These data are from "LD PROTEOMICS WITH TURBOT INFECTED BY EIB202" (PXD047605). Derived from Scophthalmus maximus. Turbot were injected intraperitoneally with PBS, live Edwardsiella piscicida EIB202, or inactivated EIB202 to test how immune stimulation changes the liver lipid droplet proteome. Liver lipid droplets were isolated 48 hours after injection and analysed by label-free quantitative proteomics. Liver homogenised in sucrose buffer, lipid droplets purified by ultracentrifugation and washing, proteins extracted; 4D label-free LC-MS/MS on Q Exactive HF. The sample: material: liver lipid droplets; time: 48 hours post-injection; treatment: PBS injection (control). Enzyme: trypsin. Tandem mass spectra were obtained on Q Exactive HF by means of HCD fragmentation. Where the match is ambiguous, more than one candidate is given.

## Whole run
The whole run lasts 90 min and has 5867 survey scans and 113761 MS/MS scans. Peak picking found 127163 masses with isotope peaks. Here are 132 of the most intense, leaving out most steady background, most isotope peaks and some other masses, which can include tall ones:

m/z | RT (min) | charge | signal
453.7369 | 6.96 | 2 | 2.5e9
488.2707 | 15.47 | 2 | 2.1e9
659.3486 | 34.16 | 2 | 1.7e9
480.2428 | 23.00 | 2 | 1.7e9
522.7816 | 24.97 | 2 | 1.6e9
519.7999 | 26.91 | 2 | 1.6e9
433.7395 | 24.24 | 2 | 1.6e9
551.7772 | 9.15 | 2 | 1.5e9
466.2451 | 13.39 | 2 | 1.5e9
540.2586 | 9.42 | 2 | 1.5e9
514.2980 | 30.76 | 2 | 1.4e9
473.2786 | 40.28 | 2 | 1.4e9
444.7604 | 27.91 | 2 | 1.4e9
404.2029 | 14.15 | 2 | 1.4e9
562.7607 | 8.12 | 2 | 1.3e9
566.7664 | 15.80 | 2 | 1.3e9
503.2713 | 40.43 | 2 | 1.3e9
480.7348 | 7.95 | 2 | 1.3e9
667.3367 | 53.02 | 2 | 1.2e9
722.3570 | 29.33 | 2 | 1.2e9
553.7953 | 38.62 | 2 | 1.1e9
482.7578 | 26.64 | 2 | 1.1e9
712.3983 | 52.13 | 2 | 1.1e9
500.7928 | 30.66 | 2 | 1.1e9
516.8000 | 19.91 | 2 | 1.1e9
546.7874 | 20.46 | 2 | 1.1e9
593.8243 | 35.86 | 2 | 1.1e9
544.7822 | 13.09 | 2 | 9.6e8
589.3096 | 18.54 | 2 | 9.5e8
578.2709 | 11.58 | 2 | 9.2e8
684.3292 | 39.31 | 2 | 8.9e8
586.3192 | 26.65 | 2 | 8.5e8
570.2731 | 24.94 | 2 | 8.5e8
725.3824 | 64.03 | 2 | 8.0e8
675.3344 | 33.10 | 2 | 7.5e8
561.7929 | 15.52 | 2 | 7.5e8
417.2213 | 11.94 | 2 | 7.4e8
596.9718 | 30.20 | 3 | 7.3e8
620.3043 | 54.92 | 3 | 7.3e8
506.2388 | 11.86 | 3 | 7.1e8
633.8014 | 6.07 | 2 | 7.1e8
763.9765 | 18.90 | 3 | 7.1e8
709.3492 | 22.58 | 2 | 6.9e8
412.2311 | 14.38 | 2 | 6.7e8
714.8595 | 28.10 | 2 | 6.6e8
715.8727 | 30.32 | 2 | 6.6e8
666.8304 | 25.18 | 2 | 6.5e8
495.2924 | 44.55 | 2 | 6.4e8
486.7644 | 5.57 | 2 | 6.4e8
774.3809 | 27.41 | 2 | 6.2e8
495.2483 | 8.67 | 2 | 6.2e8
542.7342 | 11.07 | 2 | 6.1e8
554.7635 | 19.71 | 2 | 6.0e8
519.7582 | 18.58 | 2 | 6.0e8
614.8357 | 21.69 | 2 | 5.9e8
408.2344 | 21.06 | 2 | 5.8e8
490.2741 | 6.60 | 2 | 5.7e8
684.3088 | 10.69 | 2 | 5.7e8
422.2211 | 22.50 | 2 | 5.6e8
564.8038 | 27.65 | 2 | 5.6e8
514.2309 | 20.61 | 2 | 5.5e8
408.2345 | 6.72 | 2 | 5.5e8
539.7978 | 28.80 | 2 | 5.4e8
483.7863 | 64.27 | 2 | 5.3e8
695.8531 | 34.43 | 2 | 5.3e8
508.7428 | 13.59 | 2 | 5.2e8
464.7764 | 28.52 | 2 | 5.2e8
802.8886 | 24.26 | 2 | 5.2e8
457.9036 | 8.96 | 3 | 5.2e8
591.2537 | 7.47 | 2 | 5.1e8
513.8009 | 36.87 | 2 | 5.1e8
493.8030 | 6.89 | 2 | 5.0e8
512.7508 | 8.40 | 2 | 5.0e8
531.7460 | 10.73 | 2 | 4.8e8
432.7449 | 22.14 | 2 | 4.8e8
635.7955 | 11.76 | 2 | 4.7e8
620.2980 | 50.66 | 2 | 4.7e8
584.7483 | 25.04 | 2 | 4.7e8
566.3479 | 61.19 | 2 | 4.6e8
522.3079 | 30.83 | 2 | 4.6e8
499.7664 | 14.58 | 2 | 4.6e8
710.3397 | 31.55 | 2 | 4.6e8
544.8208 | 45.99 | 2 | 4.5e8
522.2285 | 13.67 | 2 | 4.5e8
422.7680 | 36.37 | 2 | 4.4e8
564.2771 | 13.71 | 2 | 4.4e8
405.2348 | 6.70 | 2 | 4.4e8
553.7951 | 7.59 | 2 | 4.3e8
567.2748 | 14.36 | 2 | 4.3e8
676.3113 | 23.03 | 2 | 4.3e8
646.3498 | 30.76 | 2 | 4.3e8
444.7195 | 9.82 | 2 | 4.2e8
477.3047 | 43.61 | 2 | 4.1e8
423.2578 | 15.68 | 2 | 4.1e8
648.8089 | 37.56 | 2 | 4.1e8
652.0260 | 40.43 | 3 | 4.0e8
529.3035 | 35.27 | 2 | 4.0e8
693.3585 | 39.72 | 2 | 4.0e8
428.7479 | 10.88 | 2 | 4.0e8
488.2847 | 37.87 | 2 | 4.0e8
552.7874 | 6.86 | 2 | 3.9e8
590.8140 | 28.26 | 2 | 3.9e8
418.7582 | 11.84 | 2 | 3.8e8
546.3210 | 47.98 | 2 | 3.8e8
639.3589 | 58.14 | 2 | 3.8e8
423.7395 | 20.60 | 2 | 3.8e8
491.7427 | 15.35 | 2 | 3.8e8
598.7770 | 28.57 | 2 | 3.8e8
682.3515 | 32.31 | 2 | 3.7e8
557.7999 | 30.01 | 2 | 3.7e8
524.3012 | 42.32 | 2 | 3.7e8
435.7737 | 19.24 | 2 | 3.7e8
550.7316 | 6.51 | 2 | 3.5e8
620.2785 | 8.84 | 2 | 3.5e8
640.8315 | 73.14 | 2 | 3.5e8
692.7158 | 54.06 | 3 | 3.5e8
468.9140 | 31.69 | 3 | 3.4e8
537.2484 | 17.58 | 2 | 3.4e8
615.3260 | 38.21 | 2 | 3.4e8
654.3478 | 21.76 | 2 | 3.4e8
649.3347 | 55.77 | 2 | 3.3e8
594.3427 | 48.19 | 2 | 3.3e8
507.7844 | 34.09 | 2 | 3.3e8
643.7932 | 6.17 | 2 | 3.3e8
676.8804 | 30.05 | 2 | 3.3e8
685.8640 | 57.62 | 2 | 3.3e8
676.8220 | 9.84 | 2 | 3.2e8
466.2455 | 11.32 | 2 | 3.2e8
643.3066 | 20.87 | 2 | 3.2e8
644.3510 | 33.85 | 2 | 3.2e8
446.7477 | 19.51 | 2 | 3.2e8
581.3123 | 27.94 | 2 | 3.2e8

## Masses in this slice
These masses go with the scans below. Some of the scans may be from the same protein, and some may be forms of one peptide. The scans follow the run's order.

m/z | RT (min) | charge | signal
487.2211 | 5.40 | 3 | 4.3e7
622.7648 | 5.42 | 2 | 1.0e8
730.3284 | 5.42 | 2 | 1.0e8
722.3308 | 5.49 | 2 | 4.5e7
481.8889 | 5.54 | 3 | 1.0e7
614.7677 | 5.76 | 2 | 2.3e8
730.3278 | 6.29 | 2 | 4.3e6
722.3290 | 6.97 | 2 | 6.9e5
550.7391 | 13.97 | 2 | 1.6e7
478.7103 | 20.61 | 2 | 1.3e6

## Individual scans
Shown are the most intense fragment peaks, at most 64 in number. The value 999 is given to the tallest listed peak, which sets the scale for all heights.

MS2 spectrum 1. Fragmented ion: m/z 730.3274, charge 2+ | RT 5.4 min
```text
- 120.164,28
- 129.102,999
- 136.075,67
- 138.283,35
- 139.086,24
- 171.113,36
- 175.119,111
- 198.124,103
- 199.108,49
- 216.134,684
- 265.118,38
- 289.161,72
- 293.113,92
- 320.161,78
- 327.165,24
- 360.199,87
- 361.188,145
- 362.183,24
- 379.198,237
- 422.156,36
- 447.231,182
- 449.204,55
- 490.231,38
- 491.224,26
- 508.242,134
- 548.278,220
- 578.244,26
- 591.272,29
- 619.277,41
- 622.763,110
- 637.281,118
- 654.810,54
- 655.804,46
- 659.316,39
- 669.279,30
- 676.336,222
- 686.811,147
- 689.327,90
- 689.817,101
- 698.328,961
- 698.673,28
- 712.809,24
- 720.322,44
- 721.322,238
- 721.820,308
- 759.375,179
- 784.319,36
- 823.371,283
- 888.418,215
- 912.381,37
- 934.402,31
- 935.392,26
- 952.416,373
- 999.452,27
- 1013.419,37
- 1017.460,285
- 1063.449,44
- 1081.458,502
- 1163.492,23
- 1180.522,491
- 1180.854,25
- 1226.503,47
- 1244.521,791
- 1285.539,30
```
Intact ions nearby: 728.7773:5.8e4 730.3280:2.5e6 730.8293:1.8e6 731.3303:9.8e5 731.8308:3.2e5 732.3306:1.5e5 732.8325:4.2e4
Peaks accounted for: 175.119 = y1; 289.161 = y2; 360.199 = y3; 447.231 = y4; 548.278 = y5; 676.336 = y6; 823.371 = y7; 952.416 = y8; 1081.458 = y9; 1244.521 = y10; 622.763 = y10^2; 686.811 = y11^2; 216.134 = b2; 379.198 = b3; 508.242 = b4; 637.281 = b5; 784.319 = b6; 912.381 = b7; 1013.419 = b8; 1285.539 = b11; 659.316 = y6-17; 759.375 = y7-64; 888.418 = y8-64; 934.402 = y8-18; 935.392 = y8-17; 1017.460 = y9-64; 1063.449 = y9-18; 1180.522 = y10-64; 1226.503 = y10-18; 654.810 = y11-64^2; 198.124 = b2-18; 199.108 = b2-17; 361.188 = b3-18; 490.231 = b4-18; 619.277 = b5-18; 720.322 = b6-64; 698.328 = precursor-64^2; 721.322 = precursor-18^2; 721.820 = precursor-17^2; 265.118 = internal YE-28; 293.113 = internal YE; 422.156 = internal YEE; 136.075 = imm(Y)
Candidate: SKYEEM[Oxidation]QTSANR, firm, 99%

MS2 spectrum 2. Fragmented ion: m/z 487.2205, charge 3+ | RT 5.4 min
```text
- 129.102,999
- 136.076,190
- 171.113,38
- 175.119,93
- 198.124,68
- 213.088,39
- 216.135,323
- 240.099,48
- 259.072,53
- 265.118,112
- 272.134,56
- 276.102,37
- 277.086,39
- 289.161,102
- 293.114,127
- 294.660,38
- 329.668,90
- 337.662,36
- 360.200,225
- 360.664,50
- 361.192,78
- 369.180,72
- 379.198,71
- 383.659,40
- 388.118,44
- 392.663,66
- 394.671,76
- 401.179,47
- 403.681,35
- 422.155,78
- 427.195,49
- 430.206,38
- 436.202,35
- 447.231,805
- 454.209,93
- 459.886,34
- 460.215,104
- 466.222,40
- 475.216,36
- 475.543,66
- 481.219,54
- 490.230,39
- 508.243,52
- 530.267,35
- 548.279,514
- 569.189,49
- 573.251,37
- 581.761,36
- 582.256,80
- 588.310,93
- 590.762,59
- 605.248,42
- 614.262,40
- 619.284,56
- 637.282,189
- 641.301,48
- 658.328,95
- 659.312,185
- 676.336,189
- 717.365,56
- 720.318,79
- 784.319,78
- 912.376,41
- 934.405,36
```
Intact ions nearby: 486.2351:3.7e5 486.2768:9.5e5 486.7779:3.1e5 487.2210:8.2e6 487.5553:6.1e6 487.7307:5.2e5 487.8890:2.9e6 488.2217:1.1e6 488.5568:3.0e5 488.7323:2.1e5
Same neutral mass as scan 1, at another charge and at about the same time. Recurring here: scan 1's b6, b7, y1, y2, y3, y4, y5 and y6.
Peaks accounted for: 175.119 = y1; 289.161 = y2; 360.200 = y3; 447.231 = y4; 548.279 = y5; 676.336 = y6; 216.135 = b2; 379.198 = b3; 508.243 = b4; 637.282 = b5; 784.319 = b6; 392.663 = b6^2; 912.376 = b7; 272.134 = y2-17; 430.206 = y4-17; 530.267 = y5-18; 658.328 = y6-18; 659.312 = y6-17; 329.668 = y6-18^2; 403.681 = y7-17^2; 934.405 = y8-18; 198.124 = b2-18; 490.230 = b4-18; 720.318 = b6-64; 383.659 = b6-18^2; 481.219 = precursor-18^3; 259.072 = internal EM[Oxidation]-18; 265.118 = internal YE-28; 276.102 = internal M[Oxidation]Q; 277.086 = internal EM[Oxidation]; 293.114 = internal YE; 422.155 = internal YEE; 569.189 = internal YEEM[Oxidation]; 136.076 = imm(Y)
Candidate: SKYEEM[Oxidation]QTSANR, firm, 98%

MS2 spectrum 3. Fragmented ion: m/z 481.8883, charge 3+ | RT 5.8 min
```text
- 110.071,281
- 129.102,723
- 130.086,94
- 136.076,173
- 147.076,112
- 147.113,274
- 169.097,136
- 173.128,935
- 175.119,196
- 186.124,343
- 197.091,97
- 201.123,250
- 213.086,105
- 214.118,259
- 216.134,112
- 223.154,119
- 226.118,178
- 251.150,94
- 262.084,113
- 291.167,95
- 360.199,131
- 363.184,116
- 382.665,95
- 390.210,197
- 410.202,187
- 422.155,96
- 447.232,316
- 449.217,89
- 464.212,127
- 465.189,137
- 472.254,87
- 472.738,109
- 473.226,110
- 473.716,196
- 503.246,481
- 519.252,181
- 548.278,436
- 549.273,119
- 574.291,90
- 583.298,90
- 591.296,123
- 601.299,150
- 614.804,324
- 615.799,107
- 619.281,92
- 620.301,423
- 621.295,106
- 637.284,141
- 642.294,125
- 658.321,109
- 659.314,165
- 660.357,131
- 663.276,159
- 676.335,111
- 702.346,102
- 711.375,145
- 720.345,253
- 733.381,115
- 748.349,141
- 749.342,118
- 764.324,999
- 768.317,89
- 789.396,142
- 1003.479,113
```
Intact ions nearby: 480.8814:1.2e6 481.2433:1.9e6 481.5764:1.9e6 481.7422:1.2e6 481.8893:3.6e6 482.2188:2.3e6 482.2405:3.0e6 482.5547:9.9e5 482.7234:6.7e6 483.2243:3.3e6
Relative to scan 2, the neutral mass is about 16.00 Da lighter. The peaks in common include that scan's b2, b5, y1, y3, y4, y5 and y6. Shifted by that mass: scan 2's b6 to 768.317.
Peaks accounted for: 175.119 = y1; 360.199 = y3; 447.232 = y4; 548.278 = y5; 676.335 = y6; 216.134 = b2; 637.284 = b5; 768.317 = b6; 658.321 = y6-18; 659.314 = y6-17; 136.076 = imm(Y)
Candidate: SKYEEMQTSANR, firm, 99%

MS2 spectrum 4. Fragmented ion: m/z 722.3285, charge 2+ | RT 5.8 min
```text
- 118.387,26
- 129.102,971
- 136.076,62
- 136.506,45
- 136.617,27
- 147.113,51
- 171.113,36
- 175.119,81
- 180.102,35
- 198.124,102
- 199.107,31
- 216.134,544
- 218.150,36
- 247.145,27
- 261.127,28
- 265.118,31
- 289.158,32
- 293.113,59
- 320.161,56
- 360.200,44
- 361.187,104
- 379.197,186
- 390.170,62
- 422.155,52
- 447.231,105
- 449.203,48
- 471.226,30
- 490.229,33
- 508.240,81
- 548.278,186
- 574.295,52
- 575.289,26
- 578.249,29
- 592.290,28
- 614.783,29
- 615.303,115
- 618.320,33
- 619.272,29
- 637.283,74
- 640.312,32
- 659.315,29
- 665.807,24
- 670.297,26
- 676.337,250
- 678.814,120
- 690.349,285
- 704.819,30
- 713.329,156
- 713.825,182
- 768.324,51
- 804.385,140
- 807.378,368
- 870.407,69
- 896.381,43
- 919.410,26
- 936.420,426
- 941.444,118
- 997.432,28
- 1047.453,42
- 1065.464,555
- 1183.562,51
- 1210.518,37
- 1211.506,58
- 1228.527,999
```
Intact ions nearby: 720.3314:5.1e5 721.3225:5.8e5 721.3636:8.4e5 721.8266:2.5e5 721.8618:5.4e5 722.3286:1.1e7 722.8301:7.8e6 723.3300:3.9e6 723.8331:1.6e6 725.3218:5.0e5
Same neutral mass as scan 3, in a different charge state and at about the same time. The peaks in common include that scan's b2, b5, b6, y1, y3, y4, y5 and y6.
Peaks accounted for: 175.119 = y1; 289.158 = y2; 360.200 = y3; 447.231 = y4; 548.278 = y5; 676.337 = y6; 807.378 = y7; 936.420 = y8; 1065.464 = y9; 1228.527 = y10; 678.814 = y11^2; 216.134 = b2; 379.197 = b3; 508.240 = b4; 637.283 = b5; 768.324 = b6; 896.381 = b7; 997.432 = b8; 578.249 = b10^2; 659.315 = y6-17; 1047.453 = y9-18; 1210.518 = y10-18; 1211.506 = y10-17; 670.297 = y11-17^2; 198.124 = b2-18; 199.107 = b2-17; 361.187 = b3-18; 490.229 = b4-18; 619.272 = b5-18; 713.329 = precursor-18^2; 265.118 = internal YE-28; 293.113 = internal YE; 422.155 = internal YEE; 136.076 = imm(Y); 713.825 = precursor-18^2+i
Candidate: SKYEEMQTSANR, firm, 99%

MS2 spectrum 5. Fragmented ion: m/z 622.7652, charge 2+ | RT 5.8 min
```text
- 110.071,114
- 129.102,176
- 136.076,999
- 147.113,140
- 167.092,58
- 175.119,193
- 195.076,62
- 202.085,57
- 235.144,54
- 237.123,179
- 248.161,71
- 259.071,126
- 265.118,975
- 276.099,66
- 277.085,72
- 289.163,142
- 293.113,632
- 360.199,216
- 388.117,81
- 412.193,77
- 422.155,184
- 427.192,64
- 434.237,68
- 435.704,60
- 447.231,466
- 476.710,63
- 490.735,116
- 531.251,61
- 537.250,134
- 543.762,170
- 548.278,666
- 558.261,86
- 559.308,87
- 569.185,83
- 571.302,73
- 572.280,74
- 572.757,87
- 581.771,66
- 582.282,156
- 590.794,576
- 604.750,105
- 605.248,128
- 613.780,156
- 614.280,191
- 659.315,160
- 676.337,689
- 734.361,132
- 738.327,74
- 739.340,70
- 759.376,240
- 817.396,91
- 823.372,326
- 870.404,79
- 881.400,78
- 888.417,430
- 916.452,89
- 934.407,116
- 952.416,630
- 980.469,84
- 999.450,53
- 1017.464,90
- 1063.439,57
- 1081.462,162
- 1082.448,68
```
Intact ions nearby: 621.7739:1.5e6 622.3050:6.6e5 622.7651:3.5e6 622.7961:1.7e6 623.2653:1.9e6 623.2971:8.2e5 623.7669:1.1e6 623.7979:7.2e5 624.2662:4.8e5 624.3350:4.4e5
Against scan 2, this peptide measures about 215.12 Da lighter. Shared peaks include scan 2's y1, y2, y3, y4, y5 and y6. Moved by the same mass: scan 2's b4 to 293.113 (b2 here), b5 to 422.155 (b3 here).
Peaks accounted for: 175.119 = y1; 289.163 = y2; 360.199 = y3; 447.231 = y4; 548.278 = y5; 676.337 = y6; 823.372 = y7; 412.193 = y7^2; 952.416 = y8; 476.710 = y8^2; 1081.462 = y9; 293.113 = b2; 422.155 = b3; 531.251 = y5-17; 659.315 = y6-17; 759.376 = y7-64; 888.417 = y8-64; 934.407 = y8-18; 1017.464 = y9-64; 1063.439 = y9-18; 265.118 = a2; 277.085 = internal EM[Oxidation]; 136.076 = imm(Y)
Candidate: YEEM[Oxidation]QTSANR, firm, 99%

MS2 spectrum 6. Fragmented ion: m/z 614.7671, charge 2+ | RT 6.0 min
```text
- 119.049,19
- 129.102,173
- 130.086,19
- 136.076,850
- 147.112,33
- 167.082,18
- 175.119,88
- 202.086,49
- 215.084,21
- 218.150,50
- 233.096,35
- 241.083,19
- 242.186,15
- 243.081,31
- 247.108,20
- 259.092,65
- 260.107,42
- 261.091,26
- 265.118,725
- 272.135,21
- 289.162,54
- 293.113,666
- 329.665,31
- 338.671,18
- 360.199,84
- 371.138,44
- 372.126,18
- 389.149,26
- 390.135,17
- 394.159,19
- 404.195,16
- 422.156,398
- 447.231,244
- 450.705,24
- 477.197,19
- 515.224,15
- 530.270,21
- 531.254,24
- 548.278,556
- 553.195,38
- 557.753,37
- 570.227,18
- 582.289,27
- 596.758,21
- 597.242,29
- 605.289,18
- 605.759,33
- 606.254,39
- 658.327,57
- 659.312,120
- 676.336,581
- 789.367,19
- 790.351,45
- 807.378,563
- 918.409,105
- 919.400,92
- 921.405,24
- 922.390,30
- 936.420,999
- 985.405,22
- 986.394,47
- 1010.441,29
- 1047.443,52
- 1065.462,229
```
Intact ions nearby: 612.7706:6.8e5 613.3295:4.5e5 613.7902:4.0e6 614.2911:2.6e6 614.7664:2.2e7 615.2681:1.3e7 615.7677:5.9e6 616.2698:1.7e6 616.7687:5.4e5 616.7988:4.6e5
Compared with scan 5, this peptide measures about 16.00 Da lighter. Shared peaks include that scan's b2, b3, y1, y2, y3, y4, y5 and y6. Shifted by that mass, divided by the ion's charge: that scan's y7 to 807.378, y7^2 to 404.195, y8 to 936.420, y9 to 1065.462.
Peaks accounted for: 175.119 = y1; 289.162 = y2; 360.199 = y3; 447.231 = y4; 548.278 = y5; 676.336 = y6; 338.671 = y6^2; 807.378 = y7; 404.195 = y7^2; 936.420 = y8; 1065.462 = y9; 293.113 = b2; 422.156 = b3; 553.195 = b4; 272.135 = y2-17; 530.270 = y5-18; 531.254 = y5-17; 658.327 = y6-18; 659.312 = y6-17; 329.665 = y6-18^2; 789.367 = y7-18; 790.351 = y7-17; 918.409 = y8-18; 919.400 = y8-17; 1047.443 = y9-18; 265.118 = a2; 394.159 = a3; 605.759 = precursor-18^2; 606.254 = precursor-17^2; 233.096 = internal EM-28; 241.083 = internal EE-18; 243.081 = internal EM-18; 259.092 = internal EE; 260.107 = internal MQ; 261.091 = internal EM; 371.138 = internal EMQ-18; 389.149 = internal EMQ; 390.135 = internal EEM; 136.076 = imm(Y)
Candidate: YEEMQTSANR, firm, 99%

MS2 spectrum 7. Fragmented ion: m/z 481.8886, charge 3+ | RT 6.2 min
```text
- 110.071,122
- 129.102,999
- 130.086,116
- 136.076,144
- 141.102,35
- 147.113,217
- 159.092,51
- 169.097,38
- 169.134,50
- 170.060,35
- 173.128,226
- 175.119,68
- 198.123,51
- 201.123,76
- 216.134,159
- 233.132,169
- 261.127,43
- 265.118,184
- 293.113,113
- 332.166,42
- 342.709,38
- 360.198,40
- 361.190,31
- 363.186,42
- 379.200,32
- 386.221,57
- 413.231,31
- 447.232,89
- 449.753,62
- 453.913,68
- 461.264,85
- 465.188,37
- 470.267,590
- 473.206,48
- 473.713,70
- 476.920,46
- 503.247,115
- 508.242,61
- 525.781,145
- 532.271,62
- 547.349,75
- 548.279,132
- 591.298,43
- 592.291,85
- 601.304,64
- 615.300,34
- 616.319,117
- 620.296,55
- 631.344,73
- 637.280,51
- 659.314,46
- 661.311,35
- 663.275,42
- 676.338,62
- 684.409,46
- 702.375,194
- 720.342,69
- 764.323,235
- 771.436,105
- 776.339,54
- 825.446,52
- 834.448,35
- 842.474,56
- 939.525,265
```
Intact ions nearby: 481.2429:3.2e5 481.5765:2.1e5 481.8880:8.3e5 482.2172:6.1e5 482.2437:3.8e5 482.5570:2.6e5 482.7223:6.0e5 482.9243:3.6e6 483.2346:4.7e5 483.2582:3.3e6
Same precursor as scan 3 and at about the same time. Recurring here: scan 3's b2, b5, y1, y3, y4, y5 and y6.
Peaks accounted for: 175.119 = y1; 360.198 = y3; 447.232 = y4; 548.279 = y5; 676.338 = y6; 216.134 = b2; 379.200 = b3; 508.242 = b4; 637.280 = b5; 659.314 = y6-17; 198.123 = b2-18; 361.190 = b3-18; 136.076 = imm(Y)
Candidate: SKYEEMQTSANR, good, 90%

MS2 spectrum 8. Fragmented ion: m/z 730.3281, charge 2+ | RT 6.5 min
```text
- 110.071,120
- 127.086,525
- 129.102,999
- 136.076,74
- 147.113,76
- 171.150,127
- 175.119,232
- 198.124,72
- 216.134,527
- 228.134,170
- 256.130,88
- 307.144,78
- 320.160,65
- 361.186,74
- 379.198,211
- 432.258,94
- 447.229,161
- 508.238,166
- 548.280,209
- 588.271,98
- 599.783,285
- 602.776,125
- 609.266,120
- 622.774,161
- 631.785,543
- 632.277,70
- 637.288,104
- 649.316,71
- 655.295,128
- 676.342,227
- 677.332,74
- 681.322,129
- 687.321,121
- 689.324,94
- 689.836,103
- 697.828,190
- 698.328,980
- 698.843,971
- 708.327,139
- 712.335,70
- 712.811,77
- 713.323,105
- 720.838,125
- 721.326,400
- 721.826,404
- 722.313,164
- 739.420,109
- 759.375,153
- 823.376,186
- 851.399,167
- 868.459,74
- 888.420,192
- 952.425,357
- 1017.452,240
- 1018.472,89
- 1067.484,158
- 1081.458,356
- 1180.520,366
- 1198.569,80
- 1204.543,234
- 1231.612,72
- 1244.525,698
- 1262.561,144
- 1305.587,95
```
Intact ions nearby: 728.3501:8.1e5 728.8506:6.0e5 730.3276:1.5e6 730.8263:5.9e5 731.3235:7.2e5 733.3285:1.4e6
The same precursor as scan 1. Recurring here: that scan's y4, y5, y6, y7, y8, y9, y10 and y10^2.
Peaks accounted for: 175.119 = y1; 447.229 = y4; 548.280 = y5; 676.342 = y6; 823.376 = y7; 952.425 = y8; 1081.458 = y9; 1244.525 = y10; 622.774 = y10^2; 216.134 = b2; 379.198 = b3; 508.238 = b4; 637.288 = b5; 759.375 = y7-64; 888.420 = y8-64; 1180.520 = y10-64; 198.124 = b2-18; 361.186 = b3-18; 698.328 = precursor-64^2; 721.326 = precursor-18^2; 721.826 = precursor-17^2; 136.076 = imm(Y)
Candidate: SKYEEM[Oxidation]QTSANR, firm, 99%

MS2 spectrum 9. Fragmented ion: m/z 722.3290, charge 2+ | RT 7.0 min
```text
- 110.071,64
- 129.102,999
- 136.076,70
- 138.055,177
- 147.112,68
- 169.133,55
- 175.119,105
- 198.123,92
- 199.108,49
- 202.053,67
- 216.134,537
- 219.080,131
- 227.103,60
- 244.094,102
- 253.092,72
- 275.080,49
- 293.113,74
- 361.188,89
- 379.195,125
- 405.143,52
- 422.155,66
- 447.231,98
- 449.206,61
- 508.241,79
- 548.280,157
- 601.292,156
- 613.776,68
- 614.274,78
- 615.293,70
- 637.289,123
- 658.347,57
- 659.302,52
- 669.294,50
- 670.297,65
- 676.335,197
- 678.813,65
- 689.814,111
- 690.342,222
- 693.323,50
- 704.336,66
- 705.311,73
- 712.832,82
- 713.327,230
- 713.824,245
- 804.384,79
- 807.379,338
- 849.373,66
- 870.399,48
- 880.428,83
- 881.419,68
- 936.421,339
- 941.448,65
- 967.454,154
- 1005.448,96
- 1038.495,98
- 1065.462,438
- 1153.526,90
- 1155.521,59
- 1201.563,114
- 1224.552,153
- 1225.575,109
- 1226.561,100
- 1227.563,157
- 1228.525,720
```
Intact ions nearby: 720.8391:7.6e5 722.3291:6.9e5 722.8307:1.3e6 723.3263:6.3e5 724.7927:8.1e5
Same neutral mass as scan 3, at another charge. Recurring here: scan 3's b2, b5, y1, y4, y5 and y6.
Peaks accounted for: 175.119 = y1; 447.231 = y4; 548.280 = y5; 676.335 = y6; 807.379 = y7; 936.421 = y8; 1065.462 = y9; 1228.525 = y10; 678.813 = y11^2; 216.134 = b2; 379.195 = b3; 508.241 = b4; 637.289 = b5; 670.297 = y11-17^2; 198.123 = b2-18; 199.108 = b2-17; 361.188 = b3-18; 713.327 = precursor-18^2; 713.824 = precursor-17^2; 293.113 = internal YE; 422.155 = internal YEE; 136.076 = imm(Y)
Candidate: SKYEEMQTSANR, firm, 99%
Probably co-isolated: AM[Oxidation]ADASSQGNYGVR (2+), giving 219.080 = b2; 405.143 = b4; 880.428 = y8; 967.454 = y9; 1038.495 = y10; 1153.526 = y11; 1224.552 = y12

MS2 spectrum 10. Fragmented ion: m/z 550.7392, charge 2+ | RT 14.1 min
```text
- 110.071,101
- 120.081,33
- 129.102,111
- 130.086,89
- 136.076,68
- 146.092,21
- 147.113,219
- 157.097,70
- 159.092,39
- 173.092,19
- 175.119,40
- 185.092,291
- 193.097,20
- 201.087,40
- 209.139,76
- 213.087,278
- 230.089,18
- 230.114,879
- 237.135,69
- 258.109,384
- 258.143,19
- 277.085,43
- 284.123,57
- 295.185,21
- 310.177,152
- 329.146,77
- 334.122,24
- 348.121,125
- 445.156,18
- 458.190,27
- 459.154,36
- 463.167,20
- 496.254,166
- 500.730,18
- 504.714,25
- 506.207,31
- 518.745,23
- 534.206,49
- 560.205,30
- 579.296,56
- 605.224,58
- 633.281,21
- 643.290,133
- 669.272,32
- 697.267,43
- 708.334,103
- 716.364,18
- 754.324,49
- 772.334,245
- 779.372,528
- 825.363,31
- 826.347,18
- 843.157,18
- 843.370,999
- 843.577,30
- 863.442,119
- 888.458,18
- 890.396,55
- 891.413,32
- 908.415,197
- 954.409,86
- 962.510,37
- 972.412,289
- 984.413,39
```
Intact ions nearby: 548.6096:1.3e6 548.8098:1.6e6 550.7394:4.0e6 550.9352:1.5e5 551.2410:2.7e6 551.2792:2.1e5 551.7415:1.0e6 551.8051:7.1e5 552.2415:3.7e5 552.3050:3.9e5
Peaks accounted for: 147.113 = y1; 310.177 = y2; 496.254 = y3; 643.290 = y4; 772.334 = y5; 843.370 = y6; 972.412 = y7; 258.109 = b2; 329.146 = b3; 458.190 = b4; 605.224 = b5; 129.102 = y1-18; 130.086 = y1-17; 579.296 = y4-64; 708.334 = y5-64; 754.324 = y5-18; 779.372 = y6-64; 825.363 = y6-18; 826.347 = y6-17; 908.415 = y7-64; 954.409 = y7-18; 230.114 = a2; 173.092 = internal EA-28; 201.087 = internal EA; 277.085 = internal EM[Oxidation]; 334.122 = internal M[Oxidation]W; 348.121 = internal AEM[Oxidation]; 445.156 = internal EM[Oxidation]W-18; 463.167 = internal EM[Oxidation]W; 534.206 = internal AEM[Oxidation]W; 136.076 = imm(Y); 159.092 = imm(W)
Candidate: [Carbamidomethyl]-AEAEM[Oxidation]WYK, fair, 80% or none of these, speculative, 20%

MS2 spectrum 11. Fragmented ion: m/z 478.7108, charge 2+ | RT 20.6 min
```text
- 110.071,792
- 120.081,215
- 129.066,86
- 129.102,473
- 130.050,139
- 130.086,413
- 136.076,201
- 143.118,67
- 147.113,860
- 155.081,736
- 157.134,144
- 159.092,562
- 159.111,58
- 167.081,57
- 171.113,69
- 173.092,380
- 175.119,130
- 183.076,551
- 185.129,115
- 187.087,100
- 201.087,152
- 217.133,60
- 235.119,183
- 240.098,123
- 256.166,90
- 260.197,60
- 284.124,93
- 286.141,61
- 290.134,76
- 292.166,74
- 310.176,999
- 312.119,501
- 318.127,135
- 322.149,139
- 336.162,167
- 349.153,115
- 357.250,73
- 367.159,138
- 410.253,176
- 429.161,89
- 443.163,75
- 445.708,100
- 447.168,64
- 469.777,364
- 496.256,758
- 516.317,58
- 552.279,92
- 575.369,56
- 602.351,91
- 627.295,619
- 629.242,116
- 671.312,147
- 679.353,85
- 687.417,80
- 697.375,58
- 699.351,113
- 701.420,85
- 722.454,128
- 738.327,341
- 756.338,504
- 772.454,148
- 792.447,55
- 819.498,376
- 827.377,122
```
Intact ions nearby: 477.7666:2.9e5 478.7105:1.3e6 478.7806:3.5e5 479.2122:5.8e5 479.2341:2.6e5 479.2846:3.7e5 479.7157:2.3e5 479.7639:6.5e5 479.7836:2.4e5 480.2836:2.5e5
Peaks accounted for: 147.113 = y1; 310.176 = y2; 496.256 = y3; 627.295 = y4; 756.338 = y5; 827.377 = y6; 201.087 = b2; 129.102 = y1-18; 130.086 = y1-17; 292.166 = y2-18; 738.327 = y5-18; 183.076 = b2-18; 312.119 = b3-18; 443.163 = b4-18; 629.242 = b5-18; 173.092 = a2; 290.134 = internal MW-28; 318.127 = internal MW; 429.161 = internal EMW-18; 447.168 = internal EMW; 136.076 = imm(Y); 159.092 = imm(W)
Candidate: EAEMWYK, firm, 99%

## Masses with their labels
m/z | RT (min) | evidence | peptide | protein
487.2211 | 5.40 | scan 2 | SKYEEM[Oxidation]QTSANR | Keratin 8 (A0A8D2ZVV4) (or a close relative)
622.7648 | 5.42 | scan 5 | YEEM[Oxidation]QTSANR | Keratin 8 (A0A8D2ZVV4) (or a close relative)
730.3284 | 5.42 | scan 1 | SKYEEM[Oxidation]QTSANR | Keratin 8 (A0A8D2ZVV4) (or a close relative)
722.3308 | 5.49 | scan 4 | SKYEEMQTSANR | Keratin 8 (A0A8D2ZVV4) (or a close relative)
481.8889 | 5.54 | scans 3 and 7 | SKYEEMQTSANR | Keratin 8 (A0A8D2ZVV4) (or a close relative)
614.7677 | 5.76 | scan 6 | YEEMQTSANR | Keratin 8 (A0A8D2ZVV4) (or a close relative)
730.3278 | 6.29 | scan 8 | SKYEEM[Oxidation]QTSANR | Keratin 8 (A0A8D2ZVV4) (or a close relative)
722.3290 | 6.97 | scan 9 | SKYEEMQTSANR | Keratin 8 (A0A8D2ZVV4) (or a close relative)
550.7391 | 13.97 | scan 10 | [Carbamidomethyl]-AEAEM[Oxidation]WYK (uncertain) | Keratin 8 (A0A8D2ZVV4) (or a close relative), if the peptide is right
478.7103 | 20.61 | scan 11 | EAEMWYK | Keratin 8 (A0A8D2ZVV4) (or a close relative)

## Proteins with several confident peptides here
- Scans 1, 2, 3, 4, 5, 6, 7, 8, 9 and 11: 3 peptides of Keratin 8 (LOC118316376, A0A8D2ZVV4). These scans cover residues 404-422 of its 639 residues. Scan 10 may belong here too.